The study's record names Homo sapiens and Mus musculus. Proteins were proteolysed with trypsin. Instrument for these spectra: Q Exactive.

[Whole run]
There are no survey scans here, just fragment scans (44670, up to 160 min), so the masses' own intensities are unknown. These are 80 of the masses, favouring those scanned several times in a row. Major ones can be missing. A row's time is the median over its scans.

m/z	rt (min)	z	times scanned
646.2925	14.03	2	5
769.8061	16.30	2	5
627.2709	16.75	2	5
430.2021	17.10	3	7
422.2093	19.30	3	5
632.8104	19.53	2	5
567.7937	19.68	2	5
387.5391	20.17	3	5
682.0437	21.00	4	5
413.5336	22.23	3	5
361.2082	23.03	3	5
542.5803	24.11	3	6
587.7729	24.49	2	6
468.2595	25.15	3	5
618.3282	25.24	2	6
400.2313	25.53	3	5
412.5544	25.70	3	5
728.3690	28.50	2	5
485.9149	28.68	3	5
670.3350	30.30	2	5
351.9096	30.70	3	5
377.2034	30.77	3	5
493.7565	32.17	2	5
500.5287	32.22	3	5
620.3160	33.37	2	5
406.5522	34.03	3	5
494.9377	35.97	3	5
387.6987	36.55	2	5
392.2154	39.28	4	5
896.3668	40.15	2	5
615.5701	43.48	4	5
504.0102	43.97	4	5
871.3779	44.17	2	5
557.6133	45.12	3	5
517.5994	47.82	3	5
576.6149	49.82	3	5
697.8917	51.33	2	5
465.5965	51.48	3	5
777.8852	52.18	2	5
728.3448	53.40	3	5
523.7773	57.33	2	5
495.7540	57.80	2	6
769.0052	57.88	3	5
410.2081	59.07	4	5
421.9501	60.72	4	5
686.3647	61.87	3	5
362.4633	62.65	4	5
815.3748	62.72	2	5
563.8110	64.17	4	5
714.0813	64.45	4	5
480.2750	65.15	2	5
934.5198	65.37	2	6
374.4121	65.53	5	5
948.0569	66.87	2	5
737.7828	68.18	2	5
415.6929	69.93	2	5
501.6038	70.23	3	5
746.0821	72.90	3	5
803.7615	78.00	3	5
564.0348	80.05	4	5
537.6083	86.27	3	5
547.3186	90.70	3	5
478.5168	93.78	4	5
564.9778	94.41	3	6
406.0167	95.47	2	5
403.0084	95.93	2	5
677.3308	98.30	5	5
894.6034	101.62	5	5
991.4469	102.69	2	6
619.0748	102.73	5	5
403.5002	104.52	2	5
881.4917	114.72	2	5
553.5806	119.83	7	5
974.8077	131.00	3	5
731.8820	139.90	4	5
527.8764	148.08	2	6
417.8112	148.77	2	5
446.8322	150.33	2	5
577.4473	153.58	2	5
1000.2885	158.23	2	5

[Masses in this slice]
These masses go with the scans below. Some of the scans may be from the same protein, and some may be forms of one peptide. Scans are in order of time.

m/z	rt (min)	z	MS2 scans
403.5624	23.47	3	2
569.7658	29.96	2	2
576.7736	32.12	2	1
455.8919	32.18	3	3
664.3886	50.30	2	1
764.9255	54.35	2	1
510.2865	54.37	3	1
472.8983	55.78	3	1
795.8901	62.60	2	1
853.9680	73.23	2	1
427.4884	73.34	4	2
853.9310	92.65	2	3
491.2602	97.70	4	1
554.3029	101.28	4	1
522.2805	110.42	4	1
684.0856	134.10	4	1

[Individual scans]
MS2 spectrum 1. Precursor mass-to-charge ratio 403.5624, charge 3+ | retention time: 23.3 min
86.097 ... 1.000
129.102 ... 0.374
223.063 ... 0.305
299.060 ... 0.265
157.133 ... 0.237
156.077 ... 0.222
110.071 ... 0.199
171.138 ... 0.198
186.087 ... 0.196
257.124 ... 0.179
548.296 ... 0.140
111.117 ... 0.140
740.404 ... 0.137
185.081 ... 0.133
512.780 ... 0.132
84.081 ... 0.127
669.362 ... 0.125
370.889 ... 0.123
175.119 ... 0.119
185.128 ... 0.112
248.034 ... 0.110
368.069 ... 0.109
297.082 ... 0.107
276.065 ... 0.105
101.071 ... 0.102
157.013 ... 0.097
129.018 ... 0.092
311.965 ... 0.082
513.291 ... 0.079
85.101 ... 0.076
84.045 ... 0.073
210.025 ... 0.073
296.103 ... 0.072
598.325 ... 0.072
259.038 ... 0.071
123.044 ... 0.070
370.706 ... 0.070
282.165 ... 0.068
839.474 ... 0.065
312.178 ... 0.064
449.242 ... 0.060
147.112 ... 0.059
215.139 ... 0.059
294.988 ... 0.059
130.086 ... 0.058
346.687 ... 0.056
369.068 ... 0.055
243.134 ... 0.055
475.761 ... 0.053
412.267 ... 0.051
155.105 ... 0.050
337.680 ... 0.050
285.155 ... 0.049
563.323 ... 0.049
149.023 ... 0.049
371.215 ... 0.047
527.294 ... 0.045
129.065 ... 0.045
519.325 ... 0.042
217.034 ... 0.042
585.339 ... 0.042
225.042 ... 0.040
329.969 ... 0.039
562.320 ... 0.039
Matched peaks: 156.08 y1 +H | 412.27 y3 +KK | 527.29 y4 +N(deam) | 598.33 y5 +A | 669.36 y6 +A | 740.40 y7 +A | 370.71 y7^2 | 839.47 y8 +V | 512.78 y10^2 +GQ | 548.30 y11^2 +A | 185.13 b2 +IA | 475.76 y9-17^2 | 157.13 a2 | 257.12 int(AGQ) | 285.16 int(GQV) | 84.05 imm Q-17 | 84.08 imm K-17 | 86.10 imm L/I | 101.07 imm Q | 110.07 imm H
Best match: IAGQVAAAN(deam)KKH (0.90)
From: Small ribosomal subunit protein eS19 (RPS19, P39019)

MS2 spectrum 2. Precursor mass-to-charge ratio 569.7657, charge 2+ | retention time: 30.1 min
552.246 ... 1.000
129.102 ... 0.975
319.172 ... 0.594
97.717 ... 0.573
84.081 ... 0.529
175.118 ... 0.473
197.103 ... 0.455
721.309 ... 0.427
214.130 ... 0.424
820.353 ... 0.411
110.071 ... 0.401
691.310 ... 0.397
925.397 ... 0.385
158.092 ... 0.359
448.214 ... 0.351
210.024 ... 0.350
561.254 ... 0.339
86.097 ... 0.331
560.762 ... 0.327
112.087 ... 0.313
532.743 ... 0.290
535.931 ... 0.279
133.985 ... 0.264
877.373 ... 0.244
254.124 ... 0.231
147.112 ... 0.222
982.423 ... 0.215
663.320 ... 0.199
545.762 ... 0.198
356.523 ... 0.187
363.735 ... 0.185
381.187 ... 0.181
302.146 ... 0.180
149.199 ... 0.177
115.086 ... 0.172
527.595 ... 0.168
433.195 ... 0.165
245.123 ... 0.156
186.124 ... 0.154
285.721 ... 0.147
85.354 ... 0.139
Matched peaks: 175.12 y1 +R | 319.17 y3 +GS | 448.21 y4 +E | 721.31 y7 +GSE | 925.40 y9 +GF | 214.13 b2 +GR | 691.31 b7 | 820.35 b8 +E | 877.37 b9 +G | 158.09 y1-17 | 245.12 y2-17 | 302.15 y3-17 | 532.74 y10-17^2 | 197.10 b2-17 | 254.12 b3-17 | 663.32 a7 | 560.76 p-18^2 | 561.25 p-17^2 | 112.09 imm R-17
Best match: GRGFGSEEGSR (0.99)
From: RNA-binding protein 8A (RBM8A, Q9Y5S9)

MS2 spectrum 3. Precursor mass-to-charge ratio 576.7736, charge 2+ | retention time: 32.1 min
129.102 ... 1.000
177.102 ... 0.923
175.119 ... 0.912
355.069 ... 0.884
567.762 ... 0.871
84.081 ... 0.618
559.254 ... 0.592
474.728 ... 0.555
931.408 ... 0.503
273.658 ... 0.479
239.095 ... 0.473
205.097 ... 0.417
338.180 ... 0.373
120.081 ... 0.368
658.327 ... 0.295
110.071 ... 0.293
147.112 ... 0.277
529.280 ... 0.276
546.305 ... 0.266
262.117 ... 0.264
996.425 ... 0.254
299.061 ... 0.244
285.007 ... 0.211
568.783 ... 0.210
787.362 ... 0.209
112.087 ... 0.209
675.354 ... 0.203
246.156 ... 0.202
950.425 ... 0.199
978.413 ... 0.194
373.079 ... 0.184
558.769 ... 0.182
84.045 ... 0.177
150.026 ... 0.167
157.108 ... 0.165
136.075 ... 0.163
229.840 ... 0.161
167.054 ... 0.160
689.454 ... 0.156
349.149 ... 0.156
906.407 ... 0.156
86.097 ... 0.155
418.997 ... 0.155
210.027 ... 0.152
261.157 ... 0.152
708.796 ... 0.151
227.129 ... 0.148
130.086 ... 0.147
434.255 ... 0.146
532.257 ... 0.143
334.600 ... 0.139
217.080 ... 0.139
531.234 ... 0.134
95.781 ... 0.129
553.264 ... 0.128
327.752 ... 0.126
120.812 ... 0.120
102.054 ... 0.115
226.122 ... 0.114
Matched peaks: 175.12 y1 +R | 246.16 y2 +A | 546.31 y5 +GSR | 273.66 y5^2 | 675.35 y6 +E | 338.18 y6^2 | 474.73 y9^2 +GSE | 205.10 b2 +GF | 262.12 b3 +G | 349.15 b4 +S | 157.11 y1-18 | 529.28 y5-17 | 658.33 y6-17 | 787.36 y7-17 | 177.10 a2 | 567.76 p-18^2 | 217.08 int(SE) | 84.05 imm E-18 | 102.05 imm E | 112.09 imm R-17 | 120.08 imm F
Best match: GFGSEEGSRAR (0.99)
From: RNA-binding protein 8A (RBM8A, Q9Y5S9)

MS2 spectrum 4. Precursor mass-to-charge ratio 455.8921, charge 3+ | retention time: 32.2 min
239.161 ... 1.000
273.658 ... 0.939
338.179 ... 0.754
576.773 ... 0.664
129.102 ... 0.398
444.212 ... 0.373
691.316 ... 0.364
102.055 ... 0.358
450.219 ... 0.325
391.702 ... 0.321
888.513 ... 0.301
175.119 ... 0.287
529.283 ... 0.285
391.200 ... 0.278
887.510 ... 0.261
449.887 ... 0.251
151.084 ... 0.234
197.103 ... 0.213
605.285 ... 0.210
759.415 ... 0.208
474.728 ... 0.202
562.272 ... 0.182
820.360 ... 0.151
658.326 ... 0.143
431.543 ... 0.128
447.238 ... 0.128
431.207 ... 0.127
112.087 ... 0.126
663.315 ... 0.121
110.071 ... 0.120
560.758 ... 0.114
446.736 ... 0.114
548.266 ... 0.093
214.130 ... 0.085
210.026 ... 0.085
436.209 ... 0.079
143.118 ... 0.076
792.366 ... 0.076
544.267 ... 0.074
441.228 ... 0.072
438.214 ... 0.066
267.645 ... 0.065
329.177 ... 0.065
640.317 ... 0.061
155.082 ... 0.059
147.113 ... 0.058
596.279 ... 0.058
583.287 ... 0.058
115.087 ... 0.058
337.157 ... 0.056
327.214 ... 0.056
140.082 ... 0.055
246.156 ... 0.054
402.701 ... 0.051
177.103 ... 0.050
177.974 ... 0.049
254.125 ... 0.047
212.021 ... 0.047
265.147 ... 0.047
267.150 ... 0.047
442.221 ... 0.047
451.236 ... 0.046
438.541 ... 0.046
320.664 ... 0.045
Against scan 3, the neutral mass is about 213.12 Da heavier. Recurring here: that scan's y1, y2, y5^2, y6^2 and y9^2. Moved by the same mass: that scan's b4 to 562.27 (b6 here).
Matched peaks: 175.12 y1 +R | 246.16 y2 +A | 273.66 y5^2 +GSR | 338.18 y6^2 +E | 402.70 y7^2 +E | 474.73 y9^2 +GS | 548.27 y10^2 +F | 576.77 y11^2 +G | 214.13 b2 +GR | 562.27 b6 | 691.32 b7 +E | 820.36 b8 +E | 560.76 b11^2 +GSR | 596.28 b12^2 +A | 529.28 y5-17 | 265.15 y5-17^2 | 658.33 y6-17 | 329.18 y6-18^2 | 197.10 b2-17 | 254.13 b3-17 | 544.27 b6-18 | 337.16 b7-18^2 | 792.37 a8 | 449.89 p-18^3 | 450.22 p-17^3 | 102.06 imm E | 112.09 imm R-17
Best match: GRGFGSEEGSRAR (0.99)
From: RNA-binding protein 8A (RBM8A, Q9Y5S9)

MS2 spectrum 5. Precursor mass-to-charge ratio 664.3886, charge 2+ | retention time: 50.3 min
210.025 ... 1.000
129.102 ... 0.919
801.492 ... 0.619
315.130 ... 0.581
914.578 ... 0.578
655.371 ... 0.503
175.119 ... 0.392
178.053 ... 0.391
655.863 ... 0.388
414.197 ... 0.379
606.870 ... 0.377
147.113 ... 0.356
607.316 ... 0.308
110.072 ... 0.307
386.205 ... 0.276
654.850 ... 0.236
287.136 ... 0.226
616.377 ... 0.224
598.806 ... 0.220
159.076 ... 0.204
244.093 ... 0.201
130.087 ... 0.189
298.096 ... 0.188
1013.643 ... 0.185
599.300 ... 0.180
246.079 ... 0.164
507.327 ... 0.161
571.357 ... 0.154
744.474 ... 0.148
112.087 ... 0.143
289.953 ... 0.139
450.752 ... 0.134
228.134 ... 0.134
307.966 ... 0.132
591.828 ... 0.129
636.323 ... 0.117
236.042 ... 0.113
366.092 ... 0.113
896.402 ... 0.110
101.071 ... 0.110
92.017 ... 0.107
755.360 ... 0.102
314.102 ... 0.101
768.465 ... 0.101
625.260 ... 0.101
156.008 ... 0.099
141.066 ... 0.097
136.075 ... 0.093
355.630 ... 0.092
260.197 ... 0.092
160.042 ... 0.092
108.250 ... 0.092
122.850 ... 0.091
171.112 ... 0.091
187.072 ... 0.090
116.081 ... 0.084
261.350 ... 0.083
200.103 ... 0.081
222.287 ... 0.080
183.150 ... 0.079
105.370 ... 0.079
Matched peaks: 147.11 y1 +K | 260.20 y2 +I | 616.38 y6 | 744.47 y7 +K | 801.49 y8 +G | 914.58 y9 +I | 1013.64 y10 +V | 507.33 y10^2 | 571.36 y12^2 +GA | 606.87 y13^2 +A | 187.07 b2 +N(deam)A | 244.09 b3 +G | 315.13 b4 +A | 414.20 b5 +V | 129.10 y1-18 | 130.09 y1-17 | 159.08 a2 | 287.14 a4 | 386.21 a5 | 171.11 int(AV) | 200.10 int(AGA) | 228.13 int(NI)
Best match: N(deam)AGAVIGKGGKNIK (0.99)
From: Heterogeneous nuclear ribonucleoprotein K (HNRNPK, P61978)

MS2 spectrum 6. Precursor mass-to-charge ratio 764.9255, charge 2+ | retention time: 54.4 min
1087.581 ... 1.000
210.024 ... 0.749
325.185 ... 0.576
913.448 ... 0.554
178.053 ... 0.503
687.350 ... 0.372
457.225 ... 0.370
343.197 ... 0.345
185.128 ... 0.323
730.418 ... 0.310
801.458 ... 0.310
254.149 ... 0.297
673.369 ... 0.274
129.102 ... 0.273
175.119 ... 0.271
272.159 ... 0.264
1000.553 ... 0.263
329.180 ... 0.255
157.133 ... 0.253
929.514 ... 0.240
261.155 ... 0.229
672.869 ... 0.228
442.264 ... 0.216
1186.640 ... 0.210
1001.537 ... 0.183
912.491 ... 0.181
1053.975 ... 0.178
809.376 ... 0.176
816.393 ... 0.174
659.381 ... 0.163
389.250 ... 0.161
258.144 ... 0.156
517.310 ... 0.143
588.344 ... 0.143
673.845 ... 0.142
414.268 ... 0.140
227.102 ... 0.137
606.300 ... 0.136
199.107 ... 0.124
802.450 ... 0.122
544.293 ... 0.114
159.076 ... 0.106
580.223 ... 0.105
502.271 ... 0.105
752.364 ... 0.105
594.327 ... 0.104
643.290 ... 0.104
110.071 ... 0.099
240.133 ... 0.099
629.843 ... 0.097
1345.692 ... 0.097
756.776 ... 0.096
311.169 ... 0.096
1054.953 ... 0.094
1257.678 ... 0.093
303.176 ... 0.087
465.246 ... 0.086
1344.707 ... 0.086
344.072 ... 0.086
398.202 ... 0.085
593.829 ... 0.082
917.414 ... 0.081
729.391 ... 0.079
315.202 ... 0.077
Matched peaks: 261.16 y2 +NK | 389.25 y3 +K | 517.31 y4 +Q | 588.34 y5 +A | 659.38 y6 +A | 730.42 y7 +A | 801.46 y8 +A | 929.51 y9 +Q | 1000.55 y10 +A | 1087.58 y11 +S | 544.29 y11^2 | 1186.64 y12 +V | 593.83 y12^2 | 1257.68 y13 +A | 1344.71 y14 +S | 672.87 y14^2 | 185.13 b2 +AL | 272.16 b3 +S | 343.20 b4 +A | 442.26 b5 +V | 129.10 y1-18 | 912.49 y9-17 | 254.15 b3-18 | 325.19 b4-18 | 157.13 a2 | 315.20 a4 | 414.27 a5 | 159.08 int(SA) | 240.13 int(SAV-18) | 258.14 int(SAV) | 329.18 int(AVSA) | 594.33 y12^2 isotope | 673.37 y14^2 isotope
Best match: ALSAVSAQAAAAQKNK (0.99)
From: Transcription initiation factor TFIID subunit 4 (TAF4, O00268)
Likely co-fragmented peptide: RGPPRNYQQNYQNSESGEKNEGSESAPEGQAQQR, charge 5, m/z 764.95; its peaks: 175.12 y1 | 303.18 y2 | 502.27 y4 | 687.35 y6 | 816.39 y7 | 913.45 y8

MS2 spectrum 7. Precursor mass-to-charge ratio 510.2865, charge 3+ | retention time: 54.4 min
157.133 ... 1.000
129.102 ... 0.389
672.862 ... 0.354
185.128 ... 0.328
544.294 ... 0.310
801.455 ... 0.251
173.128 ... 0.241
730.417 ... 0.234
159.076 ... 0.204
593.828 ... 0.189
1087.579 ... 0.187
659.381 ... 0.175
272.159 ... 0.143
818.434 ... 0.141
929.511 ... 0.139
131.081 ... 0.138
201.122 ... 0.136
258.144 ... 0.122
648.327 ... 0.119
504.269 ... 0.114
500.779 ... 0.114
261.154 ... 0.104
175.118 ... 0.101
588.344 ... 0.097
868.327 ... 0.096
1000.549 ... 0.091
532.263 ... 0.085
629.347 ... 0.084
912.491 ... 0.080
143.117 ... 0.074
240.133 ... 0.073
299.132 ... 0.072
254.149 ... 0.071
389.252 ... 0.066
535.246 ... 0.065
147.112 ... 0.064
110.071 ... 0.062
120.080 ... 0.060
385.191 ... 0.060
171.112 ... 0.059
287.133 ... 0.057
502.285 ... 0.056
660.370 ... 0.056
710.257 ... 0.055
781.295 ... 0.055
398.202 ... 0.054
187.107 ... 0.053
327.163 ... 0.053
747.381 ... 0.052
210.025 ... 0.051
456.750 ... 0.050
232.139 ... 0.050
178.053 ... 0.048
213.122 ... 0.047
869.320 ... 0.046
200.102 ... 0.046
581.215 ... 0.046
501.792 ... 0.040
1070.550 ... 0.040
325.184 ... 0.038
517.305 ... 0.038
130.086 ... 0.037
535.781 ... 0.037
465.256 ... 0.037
Same neutral mass as scan 6, in a different charge state and at about the same time. The peaks in common include that scan's y7, y8, y9, y10, y11, y11^2, y12^2 and y14^2.
Matched peaks: 147.11 y1 +K | 261.15 y2 +N | 131.08 y2^2 | 389.25 y3 +K | 517.31 y4 +Q | 588.34 y5 +A | 659.38 y6 +A | 730.42 y7 +A | 801.46 y8 +A | 929.51 y9 +Q | 465.26 y9^2 | 1000.55 y10 +A | 500.78 y10^2 | 1087.58 y11 +S | 544.29 y11^2 | 593.83 y12^2 +V | 629.35 y13^2 +A | 672.86 y14^2 +S | 185.13 b2 +AL | 272.16 b3 +S | 129.10 y1-18 | 130.09 y1-17 | 912.49 y9-17 | 456.75 y9-17^2 | 1070.55 y11-17 | 535.78 y11-17^2 | 254.15 b3-18 | 325.18 b4-18 | 157.13 a2 | 143.12 int(AV-28) | 159.08 int(SA) | 171.11 int(AV) | 173.13 int(LS-28) | 187.11 int(VS) | 200.10 int(AQ) | 201.12 int(LS) | 240.13 int(SAV-18) | 258.14 int(SAV) | 287.13 int(SAQ)
Best match: ALSAVSAQAAAAQKNK (0.99)
From: Transcription initiation factor TFIID subunit 4 (TAF4, O00268)

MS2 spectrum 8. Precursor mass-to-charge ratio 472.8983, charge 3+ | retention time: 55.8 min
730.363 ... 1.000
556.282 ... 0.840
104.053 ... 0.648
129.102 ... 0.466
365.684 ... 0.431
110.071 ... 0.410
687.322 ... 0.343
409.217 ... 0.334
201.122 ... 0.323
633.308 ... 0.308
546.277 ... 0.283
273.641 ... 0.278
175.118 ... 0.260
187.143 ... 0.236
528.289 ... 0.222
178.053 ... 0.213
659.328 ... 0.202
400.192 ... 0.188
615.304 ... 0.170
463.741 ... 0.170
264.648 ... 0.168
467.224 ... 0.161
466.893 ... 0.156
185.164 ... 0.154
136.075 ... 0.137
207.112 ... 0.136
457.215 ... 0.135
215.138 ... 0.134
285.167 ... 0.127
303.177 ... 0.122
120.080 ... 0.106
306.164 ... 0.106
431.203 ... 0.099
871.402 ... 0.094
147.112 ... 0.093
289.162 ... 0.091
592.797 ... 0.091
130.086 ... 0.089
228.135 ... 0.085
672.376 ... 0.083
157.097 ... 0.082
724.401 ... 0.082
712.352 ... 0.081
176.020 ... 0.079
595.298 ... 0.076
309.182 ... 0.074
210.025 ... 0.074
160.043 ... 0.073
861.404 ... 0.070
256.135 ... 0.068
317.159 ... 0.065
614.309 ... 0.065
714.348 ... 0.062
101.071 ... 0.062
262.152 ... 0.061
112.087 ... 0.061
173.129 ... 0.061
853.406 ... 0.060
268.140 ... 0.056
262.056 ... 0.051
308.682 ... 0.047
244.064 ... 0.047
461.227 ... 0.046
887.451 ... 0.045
Matched peaks: 175.12 y1 +R | 262.15 y2 +S | 409.22 y3 +F | 546.28 y4 +H | 273.64 y4^2 | 633.31 y5 +S | 317.16 y5^2 | 730.36 y6 +P | 365.68 y6^2 | 861.40 y7 +M | 431.20 y7^2 | 285.17 b2 +QR | 400.19 b3 +N(deam) | 457.22 b4 +G | 556.28 b5 +V | 687.32 b6 +M | 871.40 b8 +PS | 615.30 y5-18 | 712.35 y6-18 | 268.14 b2-17 | 101.07 a1 | 528.29 a5 | 659.33 a6 | 466.89 p-18^3 | 467.22 p-17^3 | 129.10 int(GV-28) | 157.10 int(GV) | 104.05 imm M | 110.07 imm H | 112.09 imm R-17 | 120.08 imm F
Best match: QRN(deam)GVMPSHFSR (0.98)
From: Small ribosomal subunit protein eS19 (RPS19, P39019)

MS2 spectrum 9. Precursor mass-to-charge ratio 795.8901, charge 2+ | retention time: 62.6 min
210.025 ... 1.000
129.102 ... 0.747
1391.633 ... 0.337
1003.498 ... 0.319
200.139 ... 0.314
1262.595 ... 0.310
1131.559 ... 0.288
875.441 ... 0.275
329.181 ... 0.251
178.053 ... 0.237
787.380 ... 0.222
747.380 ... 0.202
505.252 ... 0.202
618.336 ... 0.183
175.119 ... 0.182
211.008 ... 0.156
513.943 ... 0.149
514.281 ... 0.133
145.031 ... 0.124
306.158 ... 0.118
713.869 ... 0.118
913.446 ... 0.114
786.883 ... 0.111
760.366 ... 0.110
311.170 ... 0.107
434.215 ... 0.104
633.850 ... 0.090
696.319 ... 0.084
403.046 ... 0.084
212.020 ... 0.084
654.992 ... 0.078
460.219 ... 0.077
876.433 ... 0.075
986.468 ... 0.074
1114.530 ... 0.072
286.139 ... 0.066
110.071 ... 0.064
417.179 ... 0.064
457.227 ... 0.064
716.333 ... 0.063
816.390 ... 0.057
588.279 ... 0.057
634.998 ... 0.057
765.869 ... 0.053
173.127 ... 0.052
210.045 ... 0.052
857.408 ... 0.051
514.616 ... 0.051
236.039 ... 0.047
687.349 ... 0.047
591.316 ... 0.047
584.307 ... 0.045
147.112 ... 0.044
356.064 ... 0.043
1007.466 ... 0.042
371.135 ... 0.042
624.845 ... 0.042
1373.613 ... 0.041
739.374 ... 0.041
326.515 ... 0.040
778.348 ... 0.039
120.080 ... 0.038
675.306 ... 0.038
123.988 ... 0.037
Matched peaks: 175.12 y1 +R | 306.16 y2 +M | 434.22 y3 +Q | 505.25 y4 +A | 618.34 y5 +L | 747.38 y6 +E | 875.44 y7 +Q | 1003.50 y8 +Q | 1131.56 y9 +Q | 1262.60 y10 +M | 1391.63 y11 +E | 696.32 y11^2 | 760.37 y12^2 +K | 200.14 b2 +AK | 329.18 b3 +E | 460.22 b4 +M | 588.28 b5 +Q | 716.33 b6 +Q | 986.47 y8-17 | 1114.53 y9-17 | 1373.61 y11-18 | 311.17 b3-18 | 786.88 p-18^2 | 787.38 p-17^2
Best match: AKEMQQQELAQMR (0.99)
From: Transcription initiation factor TFIID subunit 4 (TAF4, O00268)

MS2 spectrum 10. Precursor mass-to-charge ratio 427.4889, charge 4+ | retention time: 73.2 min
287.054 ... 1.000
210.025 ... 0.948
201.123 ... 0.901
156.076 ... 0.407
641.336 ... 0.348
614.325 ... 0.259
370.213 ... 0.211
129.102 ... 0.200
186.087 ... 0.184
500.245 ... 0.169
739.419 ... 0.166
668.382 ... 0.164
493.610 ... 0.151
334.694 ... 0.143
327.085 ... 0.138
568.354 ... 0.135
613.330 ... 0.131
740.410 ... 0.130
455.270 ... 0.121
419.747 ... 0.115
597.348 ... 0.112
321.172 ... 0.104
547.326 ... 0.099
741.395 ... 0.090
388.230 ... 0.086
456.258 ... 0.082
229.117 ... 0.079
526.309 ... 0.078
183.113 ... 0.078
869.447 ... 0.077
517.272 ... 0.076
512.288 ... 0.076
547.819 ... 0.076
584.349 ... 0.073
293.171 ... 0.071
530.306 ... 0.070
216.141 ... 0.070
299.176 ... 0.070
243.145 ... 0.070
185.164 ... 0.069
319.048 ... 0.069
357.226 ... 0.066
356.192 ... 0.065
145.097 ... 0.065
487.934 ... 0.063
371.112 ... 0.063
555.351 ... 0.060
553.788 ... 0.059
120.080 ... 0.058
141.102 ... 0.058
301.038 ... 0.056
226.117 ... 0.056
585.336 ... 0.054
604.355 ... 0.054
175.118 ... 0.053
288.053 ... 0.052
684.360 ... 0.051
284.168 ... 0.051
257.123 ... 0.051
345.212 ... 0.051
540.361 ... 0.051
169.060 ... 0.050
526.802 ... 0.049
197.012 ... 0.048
Matched peaks: 156.08 y1 +H | 284.17 y2 +K | 526.31 y4 +NK | 597.35 y5 +A | 299.18 y5^2 | 668.38 y6 +A | 334.69 y6^2 | 739.42 y7 +A | 370.21 y7^2 | 419.75 y8^2 +V | 512.29 y10^2 +GQ | 455.27 y13^3 +RIA | 493.61 y14^3 +D | 229.12 b2 +DL | 500.25 b4 +DR | 613.33 b5 +I | 684.36 b6 +A | 741.40 b7 +G | 869.45 b8 +Q | 201.12 a2 | 585.34 a5 | 257.12 int(AGQ) | 356.19 int(AGQV) | 456.26 int(DRIA)
Best match: DLDRIAGQVAAANKKH (0.99)
From: Small ribosomal subunit protein eS19 (RPS19, P39019)

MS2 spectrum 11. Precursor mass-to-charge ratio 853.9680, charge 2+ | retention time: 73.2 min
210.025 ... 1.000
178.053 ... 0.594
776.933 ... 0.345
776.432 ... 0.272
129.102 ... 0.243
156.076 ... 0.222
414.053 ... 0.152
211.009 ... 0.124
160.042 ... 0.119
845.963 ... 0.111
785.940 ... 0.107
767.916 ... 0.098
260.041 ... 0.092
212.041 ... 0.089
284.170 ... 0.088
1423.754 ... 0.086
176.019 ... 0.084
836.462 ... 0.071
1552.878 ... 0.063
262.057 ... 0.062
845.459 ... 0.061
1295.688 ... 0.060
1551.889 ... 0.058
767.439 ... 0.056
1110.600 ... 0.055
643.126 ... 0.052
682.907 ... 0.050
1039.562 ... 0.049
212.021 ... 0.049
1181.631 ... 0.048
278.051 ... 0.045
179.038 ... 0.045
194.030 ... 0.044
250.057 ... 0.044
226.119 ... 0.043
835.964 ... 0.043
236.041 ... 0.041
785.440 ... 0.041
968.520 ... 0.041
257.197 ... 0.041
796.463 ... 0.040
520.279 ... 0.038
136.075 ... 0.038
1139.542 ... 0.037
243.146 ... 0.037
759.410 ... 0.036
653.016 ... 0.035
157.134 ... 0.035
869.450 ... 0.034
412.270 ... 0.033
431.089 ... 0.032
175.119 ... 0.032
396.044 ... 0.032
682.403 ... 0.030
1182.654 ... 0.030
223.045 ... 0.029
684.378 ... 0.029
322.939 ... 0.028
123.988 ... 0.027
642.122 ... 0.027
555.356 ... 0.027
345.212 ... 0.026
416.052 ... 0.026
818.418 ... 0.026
Same neutral mass as scan 10, in a different charge state and at about the same time. Shared peaks include scan 10's b8, y1 and y2.
Matched peaks: 156.08 y1 +H | 284.17 y2 +K | 412.27 y3 +K | 682.40 y13^2 | 796.46 y15^2 +LD | 684.38 b6 | 869.45 b8 +GQ | 968.52 b9 +V | 1039.56 b10 +A | 520.28 b10^2 | 1110.60 b11 +A | 1181.63 b12 +A | 1295.69 b13 +N | 1423.75 b14 +K | 1551.89 b15 +K | 776.43 b15^2 | 767.44 b15-18^2 | 767.92 b15-17^2 | 845.46 p-17^2 | 682.91 y13^2 isotope | 776.93 b15^2 isotope | 845.96 p-17^2 isotope
Best match: DLDRIAGQVAAANKKH (0.99)
From: Small ribosomal subunit protein eS19 (RPS19, P39019)

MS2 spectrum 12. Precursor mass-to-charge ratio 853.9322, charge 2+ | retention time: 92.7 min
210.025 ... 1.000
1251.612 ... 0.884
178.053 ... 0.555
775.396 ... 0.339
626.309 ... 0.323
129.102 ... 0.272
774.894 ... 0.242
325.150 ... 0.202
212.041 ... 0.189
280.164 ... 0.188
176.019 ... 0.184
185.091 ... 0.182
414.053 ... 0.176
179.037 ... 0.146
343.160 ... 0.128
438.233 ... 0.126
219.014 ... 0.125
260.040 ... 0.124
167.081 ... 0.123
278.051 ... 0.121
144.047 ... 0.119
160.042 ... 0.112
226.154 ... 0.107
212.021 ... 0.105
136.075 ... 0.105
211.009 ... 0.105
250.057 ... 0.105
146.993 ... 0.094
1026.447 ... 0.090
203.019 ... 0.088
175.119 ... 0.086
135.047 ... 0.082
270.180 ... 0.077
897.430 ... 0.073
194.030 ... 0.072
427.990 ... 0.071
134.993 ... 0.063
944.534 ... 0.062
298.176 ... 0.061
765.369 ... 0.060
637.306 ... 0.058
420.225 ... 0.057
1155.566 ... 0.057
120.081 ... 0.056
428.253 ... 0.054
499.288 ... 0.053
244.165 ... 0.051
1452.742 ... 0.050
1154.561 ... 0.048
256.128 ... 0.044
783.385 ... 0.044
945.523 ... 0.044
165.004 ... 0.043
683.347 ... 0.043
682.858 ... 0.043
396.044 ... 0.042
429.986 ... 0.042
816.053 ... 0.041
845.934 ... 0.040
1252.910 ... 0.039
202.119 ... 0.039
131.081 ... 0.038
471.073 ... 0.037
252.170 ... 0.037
Matched peaks: 175.12 y1 +R | 783.39 y6 | 897.43 y7 +N | 1154.56 y9 +KE | 1251.61 y10 +P | 626.31 y10^2 | 682.86 y11^2 +I | 774.89 y13^2 +PS | 256.13 b3 +SAP | 343.16 b4 +S | 765.37 y6-18 | 325.15 b4-18 | 438.23 b5-18 | 131.08 a2 | 280.16 int(PSI-18) | 298.18 int(PSI) | 120.08 imm F | 775.40 y13^2 isotope | 1155.57 y9 isotope
Best match: SAPSIPKENFSC(cam)LTR (0.99)
From: Malate dehydrogenase, cytoplasmic (MDH1, P40925)

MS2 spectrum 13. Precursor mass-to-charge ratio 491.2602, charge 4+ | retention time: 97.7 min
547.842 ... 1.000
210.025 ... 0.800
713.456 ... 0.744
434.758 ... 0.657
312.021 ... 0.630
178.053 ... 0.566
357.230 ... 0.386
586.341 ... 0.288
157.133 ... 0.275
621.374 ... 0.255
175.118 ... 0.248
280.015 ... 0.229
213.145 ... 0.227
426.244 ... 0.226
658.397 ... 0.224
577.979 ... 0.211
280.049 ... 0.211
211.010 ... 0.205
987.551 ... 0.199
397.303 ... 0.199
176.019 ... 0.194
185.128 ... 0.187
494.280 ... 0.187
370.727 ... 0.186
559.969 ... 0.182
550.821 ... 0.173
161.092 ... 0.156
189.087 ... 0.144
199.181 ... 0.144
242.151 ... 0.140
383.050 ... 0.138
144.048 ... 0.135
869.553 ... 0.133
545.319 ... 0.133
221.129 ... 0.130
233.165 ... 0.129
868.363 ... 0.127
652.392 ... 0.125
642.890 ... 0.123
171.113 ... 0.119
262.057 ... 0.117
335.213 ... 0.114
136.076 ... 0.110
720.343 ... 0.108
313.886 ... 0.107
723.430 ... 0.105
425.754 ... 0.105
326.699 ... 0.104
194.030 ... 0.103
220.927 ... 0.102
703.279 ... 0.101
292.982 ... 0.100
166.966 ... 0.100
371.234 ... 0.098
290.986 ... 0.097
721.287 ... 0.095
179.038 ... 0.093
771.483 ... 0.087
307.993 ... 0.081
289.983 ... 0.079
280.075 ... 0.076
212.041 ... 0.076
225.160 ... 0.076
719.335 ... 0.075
Matched peaks: 175.12 y1 +R | 335.21 y5^2 | 370.73 y6^2 +A | 434.76 y7^2 +Q | 547.84 y9^2 +LL | 621.37 y10^2 +F | 721.29 b6 | 868.36 b7 +F | 652.39 y5-17 | 326.70 y5-17^2 | 723.43 y6-17 | 426.24 y7-17^2 | 703.28 b6-18
Best match: SC(cam)KDETFLLQAPLQRR (0.90)
From: Transcription initiation factor TFIID subunit 4 (TAF4, O00268)

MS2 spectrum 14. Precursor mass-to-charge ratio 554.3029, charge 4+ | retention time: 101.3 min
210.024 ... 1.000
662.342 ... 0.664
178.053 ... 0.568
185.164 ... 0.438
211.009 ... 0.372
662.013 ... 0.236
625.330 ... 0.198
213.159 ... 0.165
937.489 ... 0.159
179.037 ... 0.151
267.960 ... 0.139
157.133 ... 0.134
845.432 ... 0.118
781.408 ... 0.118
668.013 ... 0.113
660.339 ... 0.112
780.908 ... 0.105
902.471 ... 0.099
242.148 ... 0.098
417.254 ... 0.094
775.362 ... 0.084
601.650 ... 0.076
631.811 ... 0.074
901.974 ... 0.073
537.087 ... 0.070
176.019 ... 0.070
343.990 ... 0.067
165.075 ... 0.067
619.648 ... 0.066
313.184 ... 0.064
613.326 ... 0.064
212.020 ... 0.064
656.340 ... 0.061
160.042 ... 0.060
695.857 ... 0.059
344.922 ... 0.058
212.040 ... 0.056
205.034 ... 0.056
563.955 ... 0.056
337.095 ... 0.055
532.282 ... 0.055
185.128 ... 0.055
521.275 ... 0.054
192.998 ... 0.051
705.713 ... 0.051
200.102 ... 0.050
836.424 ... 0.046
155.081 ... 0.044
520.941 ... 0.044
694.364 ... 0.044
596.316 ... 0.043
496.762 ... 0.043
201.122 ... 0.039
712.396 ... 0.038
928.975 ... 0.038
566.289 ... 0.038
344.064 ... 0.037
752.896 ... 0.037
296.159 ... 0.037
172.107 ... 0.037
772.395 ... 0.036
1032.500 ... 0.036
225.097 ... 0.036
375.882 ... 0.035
Matched peaks: 417.25 y4 | 532.28 y5 +D | 660.34 y6 +Q | 775.36 y7 +D | 1032.50 y9 +EK | 566.29 y10^2 +V | 631.81 y11^2 +M | 695.86 y12^2 +K | 780.91 y14^2 +GL | 520.94 y14^3 | 845.43 y15^2 +E | 563.96 y15^3 | 901.97 y16^2 +L | 601.65 y16^3 | 937.49 y17^2 +A | 625.33 y17^3 | 668.01 y18^3 +Q | 705.71 y19^3 +L | 213.16 b2 +VL | 172.11 y3-17^2 | 772.40 y14-17^2 | 836.42 y15-18^2 | 928.98 y17-17^2 | 185.16 a2 | 313.18 int(LQA) | 521.28 y14^3 isotope | 781.41 y14^2 isotope | 902.47 y16^2 isotope
Best match: VLQALEGLKMVEKDQDGGRK (0.99)
From: Small ribosomal subunit protein eS19 (RPS19, P39019)

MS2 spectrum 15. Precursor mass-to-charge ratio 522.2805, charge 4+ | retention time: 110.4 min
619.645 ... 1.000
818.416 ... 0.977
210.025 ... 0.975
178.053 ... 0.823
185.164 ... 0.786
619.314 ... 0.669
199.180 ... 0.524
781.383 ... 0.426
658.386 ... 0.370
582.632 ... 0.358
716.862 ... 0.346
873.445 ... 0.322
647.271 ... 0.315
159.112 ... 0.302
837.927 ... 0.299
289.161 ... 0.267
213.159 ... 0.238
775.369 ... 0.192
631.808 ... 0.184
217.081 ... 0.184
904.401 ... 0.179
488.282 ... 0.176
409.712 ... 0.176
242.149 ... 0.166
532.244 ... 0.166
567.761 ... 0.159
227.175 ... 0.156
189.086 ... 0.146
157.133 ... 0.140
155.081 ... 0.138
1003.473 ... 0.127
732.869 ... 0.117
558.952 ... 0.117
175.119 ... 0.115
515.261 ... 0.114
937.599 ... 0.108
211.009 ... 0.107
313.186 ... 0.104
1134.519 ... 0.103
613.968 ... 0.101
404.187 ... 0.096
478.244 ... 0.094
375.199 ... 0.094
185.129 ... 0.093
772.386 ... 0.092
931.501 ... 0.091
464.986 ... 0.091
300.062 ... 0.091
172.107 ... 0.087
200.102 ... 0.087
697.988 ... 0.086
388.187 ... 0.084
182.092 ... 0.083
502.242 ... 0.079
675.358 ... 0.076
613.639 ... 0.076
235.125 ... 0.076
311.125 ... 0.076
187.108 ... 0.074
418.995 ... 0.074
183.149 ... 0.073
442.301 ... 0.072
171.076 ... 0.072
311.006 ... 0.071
Compared with scan 14, the neutral mass is about 128.09 Da lighter. Shared peaks include scan 14's b2. Moved by the same mass: that scan's y4 to 289.16 (y3 here), y5 to 404.19 (y4 here), y6 to 532.24 (y5 here), y7 to 647.27 (y6 here), y9 to 904.40 (y8 here).
Matched peaks: 175.12 y1 +R | 289.16 y3 +GG | 404.19 y4 +D | 532.24 y5 +Q | 647.27 y6 +D | 775.37 y7 +K | 388.19 y7^2 | 904.40 y8 +E | 1003.47 y9 +V | 502.24 y9^2 | 1134.52 y10 +M | 567.76 y10^2 | 631.81 y11^2 +K | 716.86 y13^2 +GL | 478.24 y13^3 | 781.38 y14^2 +E | 837.93 y15^2 +L | 558.95 y15^3 | 873.45 y16^2 +A | 582.63 y16^3 | 213.16 b2 +VL | 185.16 a2 | 313.19 int(LQA)
Best match: VLQALEGLKMVEKDQDGGR (0.99)
From: Small ribosomal subunit protein eS19 (RPS19, P39019)
Likely co-fragmented peptide: LLC(cam)GLLAER, charge 2, m/z 522.80; its peaks: 227.18 b2 | 375.20 y3 | 488.28 y4 | 658.39 y6 | 818.42 y7 | 931.50 y8

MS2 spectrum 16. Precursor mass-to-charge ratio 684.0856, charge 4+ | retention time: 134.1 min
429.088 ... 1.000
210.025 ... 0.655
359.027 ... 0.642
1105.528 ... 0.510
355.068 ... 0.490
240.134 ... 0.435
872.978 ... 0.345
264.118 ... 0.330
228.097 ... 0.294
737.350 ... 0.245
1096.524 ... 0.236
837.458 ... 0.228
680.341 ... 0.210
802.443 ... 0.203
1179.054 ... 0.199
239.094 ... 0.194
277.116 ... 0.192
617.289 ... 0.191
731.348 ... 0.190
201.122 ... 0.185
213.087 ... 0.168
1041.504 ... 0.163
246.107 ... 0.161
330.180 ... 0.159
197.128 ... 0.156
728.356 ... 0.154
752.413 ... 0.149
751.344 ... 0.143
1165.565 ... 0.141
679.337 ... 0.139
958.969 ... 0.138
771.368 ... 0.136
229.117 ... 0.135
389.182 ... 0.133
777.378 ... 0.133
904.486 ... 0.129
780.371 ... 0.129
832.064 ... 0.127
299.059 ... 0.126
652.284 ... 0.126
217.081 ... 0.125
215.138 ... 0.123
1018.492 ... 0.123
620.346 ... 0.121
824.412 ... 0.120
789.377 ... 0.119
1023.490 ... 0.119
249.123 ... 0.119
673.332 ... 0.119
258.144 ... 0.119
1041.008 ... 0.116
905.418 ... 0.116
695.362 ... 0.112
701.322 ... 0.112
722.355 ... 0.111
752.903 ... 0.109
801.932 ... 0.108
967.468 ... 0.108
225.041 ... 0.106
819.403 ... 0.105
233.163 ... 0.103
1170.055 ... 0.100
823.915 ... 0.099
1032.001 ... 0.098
Matched peaks: 264.12 y3 +SSA | 737.35 y13^2 | 258.14 b2 +EK | 389.18 b3 +M | 617.29 b5 +DL | 789.38 b7 +TA | 823.92 b14^2 | 967.47 b17^2 +ESA | 1041.01 b18^2 +F | 1105.53 b19^2 +E | 1179.05 b20^2 +F | 246.11 y3-18 | 240.13 b2-18 | 701.32 b6-17 | 771.37 b7-18 | 751.34 b13-17^2 | 958.97 b17-17^2 | 1032.00 b18-18^2 | 1096.52 b19-18^2 | 1170.06 b20-18^2 | 824.41 b14^2 isotope | 1041.50 b18^2 isotope
Best match: EKMDLTAKELTEEKESAFEFLSSA (0.99)
From: Malate dehydrogenase, cytoplasmic (MDH1, P40925)

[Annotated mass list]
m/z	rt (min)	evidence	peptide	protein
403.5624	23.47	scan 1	IAGQVAAAN(deam)KKH	RPS19
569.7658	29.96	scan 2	GRGFGSEEGSR	RBM8A
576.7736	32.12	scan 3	GFGSEEGSRAR	RBM8A
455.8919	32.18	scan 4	GRGFGSEEGSRAR	RBM8A
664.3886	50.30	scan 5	N(deam)AGAVIGKGGKNIK	HNRNPK
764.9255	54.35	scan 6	ALSAVSAQAAAAQKNK	TAF4
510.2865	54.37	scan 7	ALSAVSAQAAAAQKNK	TAF4
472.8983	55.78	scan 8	QRN(deam)GVMPSHFSR	RPS19
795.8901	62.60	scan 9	AKEMQQQELAQMR	TAF4
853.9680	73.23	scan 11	DLDRIAGQVAAANKKH	RPS19
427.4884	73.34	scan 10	DLDRIAGQVAAANKKH	RPS19
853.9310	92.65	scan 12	SAPSIPKENFSC(cam)LTR	MDH1
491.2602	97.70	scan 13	SC(cam)KDETFLLQAPLQRR	TAF4
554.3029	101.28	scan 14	VLQALEGLKMVEKDQDGGRK	RPS19
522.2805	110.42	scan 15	VLQALEGLKMVEKDQDGGR	RPS19
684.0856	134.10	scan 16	EKMDLTAKELTEEKESAFEFLSSA	MDH1

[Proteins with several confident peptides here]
- Scans 1, 8, 10, 11, 14 and 15: 5 peptides of Small ribosomal subunit protein eS19 (RPS19, P39019). These scans cover residues 83-94, 103-122 and 130-145 of its 145 residues.
- Scans 2, 3 and 4: 3 peptides of RNA-binding protein 8A (RBM8A, Q9Y5S9). These scans cover residues 37-49 of its 174 residues.
- Scans 6, 7, 9 and 13: 3 peptides of Transcription initiation factor TFIID subunit 4 (TAF4, O00268). These scans cover residues 804-819, 866-881 and 988-1000 of its 1085 residues.
- Scans 12 and 16: 2 peptides of Malate dehydrogenase, cytoplasmic (MDH1, P40925). These scans cover residues 143-157 and 311-334 of its 334 residues.